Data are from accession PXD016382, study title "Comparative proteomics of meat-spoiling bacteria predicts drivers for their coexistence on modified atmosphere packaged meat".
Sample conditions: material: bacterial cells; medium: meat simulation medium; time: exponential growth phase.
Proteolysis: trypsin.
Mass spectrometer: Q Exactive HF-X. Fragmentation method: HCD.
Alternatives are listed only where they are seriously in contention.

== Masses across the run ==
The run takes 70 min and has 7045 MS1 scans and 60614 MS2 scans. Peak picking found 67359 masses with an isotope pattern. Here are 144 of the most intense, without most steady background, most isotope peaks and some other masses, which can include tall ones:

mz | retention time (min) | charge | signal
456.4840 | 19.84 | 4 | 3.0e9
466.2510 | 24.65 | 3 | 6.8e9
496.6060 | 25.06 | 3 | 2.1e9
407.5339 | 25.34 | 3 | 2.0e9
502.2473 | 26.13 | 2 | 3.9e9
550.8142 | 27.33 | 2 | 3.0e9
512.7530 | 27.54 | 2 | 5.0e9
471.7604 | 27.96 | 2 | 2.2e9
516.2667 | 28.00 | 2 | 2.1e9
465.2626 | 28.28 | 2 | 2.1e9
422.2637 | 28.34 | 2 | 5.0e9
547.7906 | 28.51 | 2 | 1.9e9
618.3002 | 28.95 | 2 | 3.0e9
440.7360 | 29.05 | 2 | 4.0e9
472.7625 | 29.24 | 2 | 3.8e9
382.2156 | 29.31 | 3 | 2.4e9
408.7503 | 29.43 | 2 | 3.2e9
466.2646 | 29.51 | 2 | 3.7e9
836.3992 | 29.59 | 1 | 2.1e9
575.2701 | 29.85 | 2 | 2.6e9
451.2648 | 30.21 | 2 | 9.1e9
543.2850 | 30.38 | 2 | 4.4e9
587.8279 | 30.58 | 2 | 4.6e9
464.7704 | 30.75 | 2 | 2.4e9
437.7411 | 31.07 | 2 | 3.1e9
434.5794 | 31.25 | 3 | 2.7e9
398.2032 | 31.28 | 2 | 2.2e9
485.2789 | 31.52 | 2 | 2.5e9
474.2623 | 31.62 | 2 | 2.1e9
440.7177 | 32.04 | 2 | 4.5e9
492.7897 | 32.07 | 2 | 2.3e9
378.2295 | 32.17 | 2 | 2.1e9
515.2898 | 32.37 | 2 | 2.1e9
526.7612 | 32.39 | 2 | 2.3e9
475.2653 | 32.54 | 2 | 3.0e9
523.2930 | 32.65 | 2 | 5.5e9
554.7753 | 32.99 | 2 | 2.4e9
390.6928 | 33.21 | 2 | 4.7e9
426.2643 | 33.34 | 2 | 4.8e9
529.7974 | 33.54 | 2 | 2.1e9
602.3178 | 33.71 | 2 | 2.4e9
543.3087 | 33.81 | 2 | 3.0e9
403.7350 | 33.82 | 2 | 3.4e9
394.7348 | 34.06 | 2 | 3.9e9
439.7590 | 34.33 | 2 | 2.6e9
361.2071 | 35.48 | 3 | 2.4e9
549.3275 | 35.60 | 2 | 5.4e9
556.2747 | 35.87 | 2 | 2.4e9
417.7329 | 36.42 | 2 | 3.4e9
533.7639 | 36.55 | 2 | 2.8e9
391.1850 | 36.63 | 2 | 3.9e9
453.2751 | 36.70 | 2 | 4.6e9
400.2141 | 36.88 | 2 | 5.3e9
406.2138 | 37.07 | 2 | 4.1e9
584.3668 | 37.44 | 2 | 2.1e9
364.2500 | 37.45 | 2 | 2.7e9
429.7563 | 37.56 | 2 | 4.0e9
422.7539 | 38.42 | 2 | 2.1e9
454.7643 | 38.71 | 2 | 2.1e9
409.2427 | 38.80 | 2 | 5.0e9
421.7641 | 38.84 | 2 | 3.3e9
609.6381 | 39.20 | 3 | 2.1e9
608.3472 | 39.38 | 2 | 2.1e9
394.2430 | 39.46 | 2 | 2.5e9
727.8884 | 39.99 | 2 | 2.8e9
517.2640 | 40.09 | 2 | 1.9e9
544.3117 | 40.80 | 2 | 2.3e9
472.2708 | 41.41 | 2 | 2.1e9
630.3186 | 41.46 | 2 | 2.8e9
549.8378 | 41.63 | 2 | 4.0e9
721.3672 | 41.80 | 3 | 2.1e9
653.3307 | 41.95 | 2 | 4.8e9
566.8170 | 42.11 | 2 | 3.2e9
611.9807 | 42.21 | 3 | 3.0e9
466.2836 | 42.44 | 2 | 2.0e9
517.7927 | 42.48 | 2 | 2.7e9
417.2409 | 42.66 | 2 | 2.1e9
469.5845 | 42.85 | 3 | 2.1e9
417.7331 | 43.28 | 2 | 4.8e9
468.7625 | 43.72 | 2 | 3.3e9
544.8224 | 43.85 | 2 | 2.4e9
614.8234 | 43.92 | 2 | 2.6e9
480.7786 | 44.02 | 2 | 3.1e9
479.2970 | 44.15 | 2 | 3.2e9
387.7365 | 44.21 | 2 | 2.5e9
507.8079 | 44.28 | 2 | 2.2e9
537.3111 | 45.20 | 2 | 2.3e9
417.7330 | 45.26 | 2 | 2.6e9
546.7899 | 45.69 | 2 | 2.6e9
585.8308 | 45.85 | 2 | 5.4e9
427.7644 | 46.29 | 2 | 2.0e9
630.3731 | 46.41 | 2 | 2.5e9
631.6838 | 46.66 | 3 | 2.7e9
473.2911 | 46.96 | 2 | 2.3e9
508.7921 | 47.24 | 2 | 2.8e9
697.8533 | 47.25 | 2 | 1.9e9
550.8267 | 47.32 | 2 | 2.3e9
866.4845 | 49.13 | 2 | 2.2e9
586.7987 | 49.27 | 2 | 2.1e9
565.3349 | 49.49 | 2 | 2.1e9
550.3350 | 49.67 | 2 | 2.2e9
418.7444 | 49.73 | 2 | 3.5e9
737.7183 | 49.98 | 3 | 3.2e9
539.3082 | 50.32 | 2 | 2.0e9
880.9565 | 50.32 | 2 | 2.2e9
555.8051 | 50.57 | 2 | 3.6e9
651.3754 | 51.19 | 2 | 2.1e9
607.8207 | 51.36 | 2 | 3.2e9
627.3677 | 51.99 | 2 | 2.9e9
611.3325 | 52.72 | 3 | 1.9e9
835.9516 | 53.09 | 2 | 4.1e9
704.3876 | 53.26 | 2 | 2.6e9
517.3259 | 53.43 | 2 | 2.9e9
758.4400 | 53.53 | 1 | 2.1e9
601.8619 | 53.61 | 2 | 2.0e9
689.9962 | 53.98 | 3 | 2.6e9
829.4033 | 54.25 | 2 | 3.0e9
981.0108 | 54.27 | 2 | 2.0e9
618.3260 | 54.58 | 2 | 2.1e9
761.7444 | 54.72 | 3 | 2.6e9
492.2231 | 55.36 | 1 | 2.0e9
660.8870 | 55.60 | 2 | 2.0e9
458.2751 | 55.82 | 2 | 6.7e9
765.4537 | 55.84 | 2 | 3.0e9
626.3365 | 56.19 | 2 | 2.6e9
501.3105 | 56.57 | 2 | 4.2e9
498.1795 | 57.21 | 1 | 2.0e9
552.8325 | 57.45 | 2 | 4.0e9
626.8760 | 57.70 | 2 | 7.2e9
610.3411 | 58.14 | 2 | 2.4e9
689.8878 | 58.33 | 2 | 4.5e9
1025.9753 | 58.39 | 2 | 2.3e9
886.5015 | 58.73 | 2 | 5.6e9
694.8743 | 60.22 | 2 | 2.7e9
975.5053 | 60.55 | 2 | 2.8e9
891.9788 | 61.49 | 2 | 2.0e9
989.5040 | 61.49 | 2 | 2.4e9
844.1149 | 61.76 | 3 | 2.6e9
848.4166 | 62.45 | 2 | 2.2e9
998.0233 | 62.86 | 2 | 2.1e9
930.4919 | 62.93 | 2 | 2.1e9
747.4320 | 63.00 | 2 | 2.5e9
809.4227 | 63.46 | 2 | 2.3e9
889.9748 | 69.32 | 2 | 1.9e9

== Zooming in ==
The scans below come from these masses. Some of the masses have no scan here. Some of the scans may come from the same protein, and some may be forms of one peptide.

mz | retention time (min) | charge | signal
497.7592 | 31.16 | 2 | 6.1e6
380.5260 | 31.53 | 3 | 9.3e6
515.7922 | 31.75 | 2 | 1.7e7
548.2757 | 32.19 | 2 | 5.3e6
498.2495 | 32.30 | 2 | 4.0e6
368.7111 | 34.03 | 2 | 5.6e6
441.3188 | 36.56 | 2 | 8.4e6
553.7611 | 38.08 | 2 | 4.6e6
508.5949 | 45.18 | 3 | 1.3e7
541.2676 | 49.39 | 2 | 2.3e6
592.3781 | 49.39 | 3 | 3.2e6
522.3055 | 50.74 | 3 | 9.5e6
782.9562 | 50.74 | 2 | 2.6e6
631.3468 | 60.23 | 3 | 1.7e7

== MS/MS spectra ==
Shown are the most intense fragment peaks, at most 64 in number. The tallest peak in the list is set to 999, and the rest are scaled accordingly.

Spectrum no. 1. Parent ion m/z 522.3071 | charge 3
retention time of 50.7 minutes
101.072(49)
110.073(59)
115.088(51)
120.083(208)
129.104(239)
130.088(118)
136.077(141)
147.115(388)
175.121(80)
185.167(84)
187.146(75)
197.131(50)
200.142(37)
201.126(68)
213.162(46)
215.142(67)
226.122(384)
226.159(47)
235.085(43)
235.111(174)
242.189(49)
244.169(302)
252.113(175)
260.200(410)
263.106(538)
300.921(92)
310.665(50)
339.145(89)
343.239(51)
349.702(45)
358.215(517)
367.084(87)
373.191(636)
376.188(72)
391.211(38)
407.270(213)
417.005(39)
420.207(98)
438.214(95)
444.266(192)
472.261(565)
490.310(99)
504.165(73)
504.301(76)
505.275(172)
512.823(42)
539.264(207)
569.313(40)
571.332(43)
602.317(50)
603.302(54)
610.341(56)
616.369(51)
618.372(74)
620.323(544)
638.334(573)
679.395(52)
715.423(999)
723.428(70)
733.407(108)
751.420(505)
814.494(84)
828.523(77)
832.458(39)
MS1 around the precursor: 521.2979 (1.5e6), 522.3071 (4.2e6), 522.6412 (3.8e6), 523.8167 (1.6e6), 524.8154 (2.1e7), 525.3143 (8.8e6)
Putative peptide: NHSVTVLVPQFVPK
Assignment confidence: confident
Also possible: none in contention
Source protein: APC family permease (KIJ12_00700, A0A9Q3XUL4)
Peaks accounted for: 101.072 -> imm. Q | 110.073 -> imm. H | 120.083 -> imm. F | 129.104 -> y1-18 | 130.088 -> y1-17 | 147.115 -> y1 | 185.167 -> VL-28 internal | 197.131 -> VP internal | 201.126 -> VT internal | 213.162 -> VL internal | 226.122 -> PQ internal | 226.159 -> y2-18 | 235.085 -> b2-17 | 244.169 -> y2 | 252.113 -> b2 | 310.665 -> b6-18^2 | 339.145 -> b3 | 343.239 -> y3 | 349.702 -> y6-17^2 | 358.215 -> y6^2 | 373.191 -> PQF internal | 420.207 -> b4-18 | 438.214 -> b4 | 472.261 -> VPQF internal | 490.310 -> y4 | 539.264 -> b5 | 569.313 -> PQFVP internal | 610.341 -> a6 | 618.372 -> y5 | 620.323 -> b6-18 | 638.334 -> b6 | 715.423 -> y6 | 723.428 -> a7 | 733.407 -> b7-18 | 751.420 -> b7 | 814.494 -> y7

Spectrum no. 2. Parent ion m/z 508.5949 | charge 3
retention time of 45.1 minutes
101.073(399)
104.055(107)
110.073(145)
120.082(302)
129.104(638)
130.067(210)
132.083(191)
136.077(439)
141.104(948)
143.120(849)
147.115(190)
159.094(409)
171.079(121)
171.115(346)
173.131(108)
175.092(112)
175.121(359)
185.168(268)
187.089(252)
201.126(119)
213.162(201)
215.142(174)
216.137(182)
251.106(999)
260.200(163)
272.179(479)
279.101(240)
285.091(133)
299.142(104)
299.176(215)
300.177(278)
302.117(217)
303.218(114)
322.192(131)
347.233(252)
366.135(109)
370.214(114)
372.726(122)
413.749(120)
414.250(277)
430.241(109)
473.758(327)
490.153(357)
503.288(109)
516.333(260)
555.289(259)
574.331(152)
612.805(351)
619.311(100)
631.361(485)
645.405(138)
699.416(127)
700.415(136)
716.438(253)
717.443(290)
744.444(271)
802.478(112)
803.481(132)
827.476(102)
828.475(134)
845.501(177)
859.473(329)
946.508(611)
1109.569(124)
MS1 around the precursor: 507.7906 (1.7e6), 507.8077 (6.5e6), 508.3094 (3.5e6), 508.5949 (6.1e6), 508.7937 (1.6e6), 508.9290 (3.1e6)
Putative peptide: LWDIEM[Oxidation]MSIELK
Assignment confidence: possible
Also possible: LWDIEMM[Oxidation]SIELK [possible]
Positional isomers that this scan does not fully resolve.
Source protein: YqgQ family protein (MX635_06570, A0AAW8RC12, Carnobacterium divergens)
Peaks accounted for (best match): 104.055 -> imm. M | 129.104 -> y1-18 | 147.115 -> y1 | 159.094 -> imm. W | 260.200 -> y2 | 272.179 -> a2 | 300.177 -> b2 | 555.289 -> y9^2 | 612.805 -> y10^2 | 1109.569 -> y9
Looks chimeric with: GLQAANISKL, charge 2, m/z 507.81; its peaks: 171.115 -> b2 | 299.176 -> b3 | 347.233 -> y3 | 370.214 -> b4 | 645.405 -> y6 | 716.438 -> y7

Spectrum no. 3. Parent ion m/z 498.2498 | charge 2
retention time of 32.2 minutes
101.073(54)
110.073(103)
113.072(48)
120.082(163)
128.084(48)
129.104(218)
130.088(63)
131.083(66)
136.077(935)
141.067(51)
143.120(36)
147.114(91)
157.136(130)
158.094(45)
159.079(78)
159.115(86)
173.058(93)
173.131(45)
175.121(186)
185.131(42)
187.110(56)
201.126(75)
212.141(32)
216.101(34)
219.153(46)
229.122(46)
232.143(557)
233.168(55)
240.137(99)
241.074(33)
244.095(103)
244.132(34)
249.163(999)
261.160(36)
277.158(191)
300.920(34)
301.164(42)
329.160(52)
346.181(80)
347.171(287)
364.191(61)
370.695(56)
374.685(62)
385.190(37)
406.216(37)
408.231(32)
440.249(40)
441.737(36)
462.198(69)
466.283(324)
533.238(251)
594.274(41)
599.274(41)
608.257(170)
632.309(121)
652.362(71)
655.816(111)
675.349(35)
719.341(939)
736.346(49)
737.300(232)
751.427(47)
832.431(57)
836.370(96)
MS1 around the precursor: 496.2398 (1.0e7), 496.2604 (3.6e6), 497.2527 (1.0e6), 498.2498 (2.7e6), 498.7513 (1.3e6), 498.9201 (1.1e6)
Putative peptide: YISVADN[Deamidated]GR
Assignment confidence: confident
Also possible: none in contention
Source protein: dTDP-4-dehydrorhamnose 3,5-epimerase family protein (KII88_01330, A0AB35FXE1)
Peaks accounted for: 136.077 -> imm. Y | 158.094 -> y1-17 | 159.115 -> SV-28 internal | 173.058 -> N[Deamidated]G internal | 173.131 -> IS-28 internal | 175.121 -> y1 | 187.110 -> SV internal | 201.126 -> IS internal | 232.143 -> y2 | 249.163 -> a2 | 277.158 -> b2 | 329.160 -> y3-18 | 346.181 -> b3-18 | 347.171 -> y3 | 364.191 -> b3 | 462.198 -> y4 | 533.238 -> y5 | 632.309 -> y6 | 719.341 -> y7 | 832.431 -> y8

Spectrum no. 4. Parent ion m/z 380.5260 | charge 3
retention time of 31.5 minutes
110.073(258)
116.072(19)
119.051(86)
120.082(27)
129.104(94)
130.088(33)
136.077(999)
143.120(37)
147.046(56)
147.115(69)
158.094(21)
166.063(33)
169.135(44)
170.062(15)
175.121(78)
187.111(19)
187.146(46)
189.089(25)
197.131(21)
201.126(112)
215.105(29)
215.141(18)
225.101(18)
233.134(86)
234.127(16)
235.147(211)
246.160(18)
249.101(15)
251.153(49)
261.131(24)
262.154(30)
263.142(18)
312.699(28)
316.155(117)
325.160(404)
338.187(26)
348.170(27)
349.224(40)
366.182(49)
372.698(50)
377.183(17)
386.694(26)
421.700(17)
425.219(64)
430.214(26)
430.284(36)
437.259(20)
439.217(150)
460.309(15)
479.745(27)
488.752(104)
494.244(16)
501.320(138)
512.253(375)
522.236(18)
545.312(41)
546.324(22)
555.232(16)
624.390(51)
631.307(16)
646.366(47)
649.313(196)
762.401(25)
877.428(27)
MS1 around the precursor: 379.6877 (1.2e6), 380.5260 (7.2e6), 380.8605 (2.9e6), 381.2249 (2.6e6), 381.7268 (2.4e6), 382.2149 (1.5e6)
Putative peptide: YVDIHSSYR
Assignment confidence: confident
Also possible: none in contention
Source protein: APC family permease (KIJ12_00700, A0A9Q3XUL4)
Peaks accounted for: 110.073 -> imm. H | 136.077 -> imm. Y | 158.094 -> y1-17 | 175.121 -> y1 | 187.111 -> VD-28 internal | 215.105 -> VD internal | 225.101 -> HS internal | 235.147 -> a2 | 251.153 -> IH internal | 263.142 -> b2 | 316.155 -> y5-18^2 | 325.160 -> y5^2 | 338.187 -> y2 | 366.182 -> DIH internal | 372.698 -> y6-18^2 | 425.219 -> y3 | 430.214 -> y7-18^2 | 439.217 -> y7^2 | 479.745 -> y8-18^2 | 488.752 -> y8^2 | 494.244 -> y4-18 | 512.253 -> y4 | 631.307 -> y5-18 | 649.313 -> y5 | 762.401 -> y6 | 877.428 -> y7

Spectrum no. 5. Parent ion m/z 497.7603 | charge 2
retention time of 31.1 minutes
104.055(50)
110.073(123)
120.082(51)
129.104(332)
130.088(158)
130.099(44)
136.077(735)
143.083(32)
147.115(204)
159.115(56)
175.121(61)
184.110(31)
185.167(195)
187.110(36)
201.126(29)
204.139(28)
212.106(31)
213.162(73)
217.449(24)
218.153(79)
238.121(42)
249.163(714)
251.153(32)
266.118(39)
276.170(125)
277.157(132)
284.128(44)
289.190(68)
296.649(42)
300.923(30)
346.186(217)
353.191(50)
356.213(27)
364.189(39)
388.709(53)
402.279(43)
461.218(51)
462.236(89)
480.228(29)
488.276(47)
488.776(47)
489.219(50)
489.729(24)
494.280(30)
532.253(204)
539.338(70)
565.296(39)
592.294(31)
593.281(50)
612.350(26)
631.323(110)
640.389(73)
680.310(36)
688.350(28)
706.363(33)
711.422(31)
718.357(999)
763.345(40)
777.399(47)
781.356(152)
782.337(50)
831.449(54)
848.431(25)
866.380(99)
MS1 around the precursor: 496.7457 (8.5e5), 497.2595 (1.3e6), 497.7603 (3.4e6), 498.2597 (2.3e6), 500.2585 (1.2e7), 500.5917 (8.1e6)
Relative to scan 3, this peptide measures about 0.98 Da lighter. Recurring here: scan 3's b2, b3 and y1. Moved by the same mass: scan 3's y3 to 346.186, y4 to 461.218, y5 to 532.253, y6 to 631.323, y7 to 718.357.
Putative peptide: YISVADNGR
Assignment confidence: confident
Also possible: none in contention
Source protein: dTDP-4-dehydrorhamnose 3,5-epimerase family protein (KII88_01330, A0AB35FXE1)
Peaks accounted for: 136.077 -> imm. Y | 159.115 -> SV-28 internal | 175.121 -> y1 | 187.110 -> SV internal | 201.126 -> IS internal | 249.163 -> a2 | 277.157 -> b2 | 346.186 -> y3 | 364.189 -> b3 | 461.218 -> y4 | 532.253 -> y5 | 631.323 -> y6 | 718.357 -> y7 | 831.449 -> y8

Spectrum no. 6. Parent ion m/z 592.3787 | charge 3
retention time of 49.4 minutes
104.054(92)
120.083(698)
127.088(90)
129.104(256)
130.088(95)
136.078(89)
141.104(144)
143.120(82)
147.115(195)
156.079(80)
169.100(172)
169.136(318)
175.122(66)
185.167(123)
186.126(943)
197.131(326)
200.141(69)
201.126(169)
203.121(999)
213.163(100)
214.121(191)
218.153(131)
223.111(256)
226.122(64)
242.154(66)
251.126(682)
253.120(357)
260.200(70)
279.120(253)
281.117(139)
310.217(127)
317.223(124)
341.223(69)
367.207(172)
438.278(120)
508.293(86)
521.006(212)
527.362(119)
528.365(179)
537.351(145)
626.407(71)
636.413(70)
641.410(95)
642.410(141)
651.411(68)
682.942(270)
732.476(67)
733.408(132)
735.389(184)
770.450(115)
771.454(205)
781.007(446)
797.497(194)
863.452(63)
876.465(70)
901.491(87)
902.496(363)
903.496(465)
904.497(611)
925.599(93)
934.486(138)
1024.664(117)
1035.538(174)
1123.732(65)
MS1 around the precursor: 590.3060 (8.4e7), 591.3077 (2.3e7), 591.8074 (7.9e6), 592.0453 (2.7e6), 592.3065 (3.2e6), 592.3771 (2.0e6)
Putative peptide: NVPVIQVVKPQQALIK selected as M+1
Assignment confidence: confident
Also possible: none in contention
Source protein: N-(5'-phosphoribosyl)anthranilate isomerase (trpF, A0A9Q3SVE8)
Peaks accounted for: 129.104 -> y1-18 | 130.088 -> y1-17 | 147.115 -> y1 | 186.126 -> a2 | 214.121 -> b2 | 260.200 -> y2 | 310.217 -> PVI internal | 341.223 -> VIQ internal | 438.278 -> PVIQ internal | 521.006 -> y14^3 | 626.407 -> y11^2 | 636.413 -> PVIQVV internal | 682.942 -> y12^2 | 732.476 -> y13^2 | 781.007 -> y14^2 | 797.497 -> y7 | 925.599 -> y8 | 1024.664 -> y9 | 1123.732 -> y10

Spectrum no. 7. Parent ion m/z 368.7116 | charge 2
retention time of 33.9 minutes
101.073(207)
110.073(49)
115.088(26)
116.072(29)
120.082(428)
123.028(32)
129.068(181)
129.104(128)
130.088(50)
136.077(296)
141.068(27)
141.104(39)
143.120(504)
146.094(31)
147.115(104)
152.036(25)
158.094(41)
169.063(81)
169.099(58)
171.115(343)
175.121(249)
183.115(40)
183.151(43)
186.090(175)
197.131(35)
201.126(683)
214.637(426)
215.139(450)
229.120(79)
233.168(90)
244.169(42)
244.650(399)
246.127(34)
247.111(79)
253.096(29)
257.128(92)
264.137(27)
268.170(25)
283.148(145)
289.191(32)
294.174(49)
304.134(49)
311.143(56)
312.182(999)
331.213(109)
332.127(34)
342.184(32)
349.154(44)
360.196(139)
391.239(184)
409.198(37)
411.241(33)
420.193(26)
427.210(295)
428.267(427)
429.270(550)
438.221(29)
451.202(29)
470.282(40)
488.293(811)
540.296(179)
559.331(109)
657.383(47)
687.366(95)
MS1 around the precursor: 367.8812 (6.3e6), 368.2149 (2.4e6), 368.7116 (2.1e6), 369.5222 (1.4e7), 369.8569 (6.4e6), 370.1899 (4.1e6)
Putative peptide: QGYVAAK
Assignment confidence: likely
Also possible: none in contention
Source protein: UDP-N-acetylmuramoylalanine--D-glutamate ligase (murD, A0A1D2LHU6, Brochothrix thermosphacta), if the peptide is right
Peaks accounted for: 101.073 -> a1 | 129.104 -> y1-18 | 130.088 -> y1-17 | 136.077 -> imm. Y | 147.115 -> y1 | 158.094 -> a2 | 169.063 -> b2-17 | 186.090 -> b2 | 201.126 -> y2-17 | 289.191 -> y3 | 332.127 -> b3-17 | 349.154 -> b3 | 360.196 -> prec-17^2

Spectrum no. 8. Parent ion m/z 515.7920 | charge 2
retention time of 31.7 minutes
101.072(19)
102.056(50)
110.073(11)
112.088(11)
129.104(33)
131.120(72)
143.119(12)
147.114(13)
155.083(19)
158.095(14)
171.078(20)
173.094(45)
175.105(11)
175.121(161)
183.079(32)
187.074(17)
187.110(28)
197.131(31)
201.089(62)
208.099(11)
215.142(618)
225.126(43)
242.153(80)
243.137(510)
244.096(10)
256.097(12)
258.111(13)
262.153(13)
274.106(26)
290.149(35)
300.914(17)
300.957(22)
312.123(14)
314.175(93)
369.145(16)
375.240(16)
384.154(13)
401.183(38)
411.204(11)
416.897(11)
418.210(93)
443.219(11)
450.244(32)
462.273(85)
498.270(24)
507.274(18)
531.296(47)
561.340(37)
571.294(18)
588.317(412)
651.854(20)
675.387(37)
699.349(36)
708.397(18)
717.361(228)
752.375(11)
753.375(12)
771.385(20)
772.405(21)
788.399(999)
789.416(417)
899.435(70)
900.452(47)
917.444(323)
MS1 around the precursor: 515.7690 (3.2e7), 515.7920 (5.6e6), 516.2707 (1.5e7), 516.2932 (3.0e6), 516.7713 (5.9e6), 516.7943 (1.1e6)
Putative peptide: LQNNVSLSR
Assignment confidence: confident
Also possible: none in contention
Source protein: dTDP-4-dehydrorhamnose 3,5-epimerase family protein (KII88_01330, A0AB35FXE1)
Peaks accounted for: 101.072 -> imm. Q | 112.088 -> imm. R-17 | 158.095 -> y1-17 | 175.121 -> y1 | 225.126 -> b2-17 | 242.153 -> b2 | 262.153 -> y2 | 375.240 -> y3 | 450.244 -> y8-18^2 | 462.273 -> y4 | 507.274 -> prec-17^2 | 561.340 -> y5 | 675.387 -> y6 | 772.405 -> y7-17
Looks chimeric with: IEAEGLQDR, charge 2, m/z 515.77; its peaks: 243.137 -> b2 | 290.149 -> y2 | 314.175 -> b3 | 418.210 -> y3 | 443.219 -> b4 | 531.296 -> y4 | 588.317 -> y5 | 717.361 -> y6 | 788.399 -> y7 | 917.444 -> y8

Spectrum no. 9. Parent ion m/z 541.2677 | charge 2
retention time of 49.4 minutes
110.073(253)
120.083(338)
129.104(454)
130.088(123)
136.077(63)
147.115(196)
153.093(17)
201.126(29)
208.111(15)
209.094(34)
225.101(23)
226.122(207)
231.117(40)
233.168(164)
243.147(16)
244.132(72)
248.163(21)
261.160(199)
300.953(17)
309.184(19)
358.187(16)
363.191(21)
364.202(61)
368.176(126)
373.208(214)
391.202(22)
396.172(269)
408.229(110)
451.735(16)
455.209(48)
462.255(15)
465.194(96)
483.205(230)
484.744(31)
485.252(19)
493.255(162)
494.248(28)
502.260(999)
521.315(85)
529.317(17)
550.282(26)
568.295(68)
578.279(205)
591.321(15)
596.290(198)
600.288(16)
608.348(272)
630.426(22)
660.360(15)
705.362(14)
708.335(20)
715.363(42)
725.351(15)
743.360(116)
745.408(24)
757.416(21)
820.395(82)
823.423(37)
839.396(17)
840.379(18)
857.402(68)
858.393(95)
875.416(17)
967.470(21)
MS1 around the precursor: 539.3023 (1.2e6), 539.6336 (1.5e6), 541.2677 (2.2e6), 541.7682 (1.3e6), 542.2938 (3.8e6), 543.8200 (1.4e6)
Putative peptide: no peptide assigned

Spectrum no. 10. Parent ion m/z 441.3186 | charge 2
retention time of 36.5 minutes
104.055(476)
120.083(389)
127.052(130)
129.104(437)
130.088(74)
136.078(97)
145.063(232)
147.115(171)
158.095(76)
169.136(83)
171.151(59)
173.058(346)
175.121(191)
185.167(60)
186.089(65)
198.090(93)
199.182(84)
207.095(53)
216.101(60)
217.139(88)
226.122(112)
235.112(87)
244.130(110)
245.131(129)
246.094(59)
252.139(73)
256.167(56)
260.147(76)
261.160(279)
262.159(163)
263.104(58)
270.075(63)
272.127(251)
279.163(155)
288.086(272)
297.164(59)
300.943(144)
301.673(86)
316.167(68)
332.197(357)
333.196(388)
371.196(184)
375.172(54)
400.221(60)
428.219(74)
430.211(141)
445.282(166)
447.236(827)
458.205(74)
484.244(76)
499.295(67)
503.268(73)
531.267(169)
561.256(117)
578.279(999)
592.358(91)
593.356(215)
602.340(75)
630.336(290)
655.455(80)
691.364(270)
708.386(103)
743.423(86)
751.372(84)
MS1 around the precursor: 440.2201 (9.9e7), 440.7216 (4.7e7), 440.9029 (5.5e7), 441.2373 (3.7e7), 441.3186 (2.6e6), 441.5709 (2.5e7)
Putative peptide: ILIGKPLK
Assignment confidence: probable
Also possible: none in contention
Source protein: APC family permease (KIJ12_00700, A0A9Q3XUL4)
Peaks accounted for: 130.088 -> y1-17 | 147.115 -> y1 | 199.182 -> a2 | 655.455 -> y6

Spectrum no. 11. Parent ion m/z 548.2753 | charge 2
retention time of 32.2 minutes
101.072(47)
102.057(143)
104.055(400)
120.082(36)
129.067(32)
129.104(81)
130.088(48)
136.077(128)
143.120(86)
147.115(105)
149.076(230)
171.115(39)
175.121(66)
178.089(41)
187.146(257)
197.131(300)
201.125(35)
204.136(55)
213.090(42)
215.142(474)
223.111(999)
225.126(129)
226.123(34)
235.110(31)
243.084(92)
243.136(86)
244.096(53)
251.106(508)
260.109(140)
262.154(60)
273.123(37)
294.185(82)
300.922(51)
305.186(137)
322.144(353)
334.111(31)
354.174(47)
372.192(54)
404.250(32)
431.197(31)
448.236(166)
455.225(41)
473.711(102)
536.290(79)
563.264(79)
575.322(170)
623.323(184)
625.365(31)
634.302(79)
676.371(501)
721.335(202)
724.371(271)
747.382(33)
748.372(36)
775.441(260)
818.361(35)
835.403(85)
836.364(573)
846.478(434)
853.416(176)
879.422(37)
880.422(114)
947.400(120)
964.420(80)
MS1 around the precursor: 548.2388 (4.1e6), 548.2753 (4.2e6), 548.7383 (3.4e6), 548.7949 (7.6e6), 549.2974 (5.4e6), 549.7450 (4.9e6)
Putative peptide: ELETSNQFK
Assignment confidence: confident
Also possible: none in contention
Source protein: APC family permease (KIJ12_00700, A0A9Q3XUL4)
Peaks accounted for: 101.072 -> imm. Q | 102.057 -> a1 | 120.082 -> imm. F | 129.104 -> y1-18 | 130.088 -> y1-17 | 147.115 -> y1 | 215.142 -> a2 | 225.126 -> b2-18 | 243.136 -> b2 | 294.185 -> y2 | 354.174 -> y6-17^2 | 431.197 -> TSNQ internal | 536.290 -> y4 | 623.323 -> y5 | 724.371 -> y6 | 835.403 -> y7-18 | 853.416 -> y7
Looks chimeric with: MQDSADWSR, charge 2, m/z 548.24; its peaks: 175.121 -> y1 | 260.109 -> b2 | 262.154 -> y2 | 448.236 -> y3 | 563.264 -> y4 | 634.302 -> y5 | 721.335 -> y6 | 836.364 -> y7 | 964.420 -> y8

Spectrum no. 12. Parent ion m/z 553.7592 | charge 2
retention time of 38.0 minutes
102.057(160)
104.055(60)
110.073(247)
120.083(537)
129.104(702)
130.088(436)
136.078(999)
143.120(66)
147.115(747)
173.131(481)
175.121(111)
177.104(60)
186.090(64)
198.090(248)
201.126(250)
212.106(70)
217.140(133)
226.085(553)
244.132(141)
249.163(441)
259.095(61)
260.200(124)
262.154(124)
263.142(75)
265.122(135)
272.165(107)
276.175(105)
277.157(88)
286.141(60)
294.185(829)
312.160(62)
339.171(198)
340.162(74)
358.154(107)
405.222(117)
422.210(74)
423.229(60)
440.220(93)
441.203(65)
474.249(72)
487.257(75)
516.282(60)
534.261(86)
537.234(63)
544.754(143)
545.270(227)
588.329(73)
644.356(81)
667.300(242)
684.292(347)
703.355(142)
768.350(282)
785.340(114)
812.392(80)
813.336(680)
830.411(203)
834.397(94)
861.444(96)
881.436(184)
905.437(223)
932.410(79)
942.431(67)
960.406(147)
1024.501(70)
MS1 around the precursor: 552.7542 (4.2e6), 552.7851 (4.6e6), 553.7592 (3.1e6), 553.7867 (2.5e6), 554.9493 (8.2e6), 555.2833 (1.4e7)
Putative peptide: M[Oxidation]ENQFFFK
Assignment confidence: possible
Also possible: none in contention
Source protein: GNAT family N-acetyltransferase (KII88_06105, A0AB35FZD3), if the peptide is right
Peaks accounted for: 102.057 -> imm. E | 104.055 -> imm. M | 120.083 -> imm. F | 129.104 -> y1-18 | 130.088 -> y1-17 | 147.115 -> y1 | 276.175 -> y2-18 | 277.157 -> y2-17 | 294.185 -> y2 | 544.754 -> prec-18^2 | 588.329 -> y4 | 785.340 -> a6 | 813.336 -> b6 | 932.410 -> a7 | 960.406 -> b7

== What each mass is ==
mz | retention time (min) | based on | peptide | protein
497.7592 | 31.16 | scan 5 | YISVADNGR | dTDP-4-dehydrorhamnose 3,5-epimerase family protein (A0AB35FXE1)
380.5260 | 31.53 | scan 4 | YVDIHSSYR | APC family permease (A0A9Q3XUL4)
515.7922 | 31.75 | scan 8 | LQNNVSLSR | dTDP-4-dehydrorhamnose 3,5-epimerase family protein (A0AB35FXE1)
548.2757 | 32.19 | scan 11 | ELETSNQFK | APC family permease (A0A9Q3XUL4)
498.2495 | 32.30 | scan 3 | YISVADN[Deamidated]GR | dTDP-4-dehydrorhamnose 3,5-epimerase family protein (A0AB35FXE1)
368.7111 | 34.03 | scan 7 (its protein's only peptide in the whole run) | QGYVAAK (uncertain) | murD, if the peptide is right (rests on one peptide)
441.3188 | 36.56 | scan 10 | ILIGKPLK | APC family permease (A0A9Q3XUL4)
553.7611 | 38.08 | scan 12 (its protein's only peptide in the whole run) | M[Oxidation]ENQFFFK (uncertain) | GNAT family N-acetyltransferase (A0AB35FZD3), if the peptide is right (rests on one peptide)
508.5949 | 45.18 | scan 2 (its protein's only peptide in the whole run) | LWDIEM[Oxidation]MSIELK (site uncertain) | YqgQ family protein (A0AAW8RC12) (rests on one peptide)
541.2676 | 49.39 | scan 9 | unlabelled | -
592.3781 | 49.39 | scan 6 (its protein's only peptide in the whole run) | NVPVIQVVKPQQALIK selected as M+1 | trpF (rests on one peptide)
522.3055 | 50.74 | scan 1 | NHSVTVLVPQFVPK | APC family permease (A0A9Q3XUL4)
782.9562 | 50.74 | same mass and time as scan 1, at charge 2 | NHSVTVLVPQFVPK | APC family permease (A0A9Q3XUL4)
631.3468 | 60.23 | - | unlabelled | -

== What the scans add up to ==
- Scans 1, 4, 10 and 11: 4 peptides of APC family permease (KIJ12_00700, A0A9Q3XUL4). These scans cover residues 8-15, 520-528, 536-544 and 565-578 of its 614 residues.
- Scans 3, 5 and 8: 2 peptides of dTDP-4-dehydrorhamnose 3,5-epimerase family protein (KII88_01330, A0AB35FXE1). These scans cover residues 60-68 and 83-91 of its 198 residues.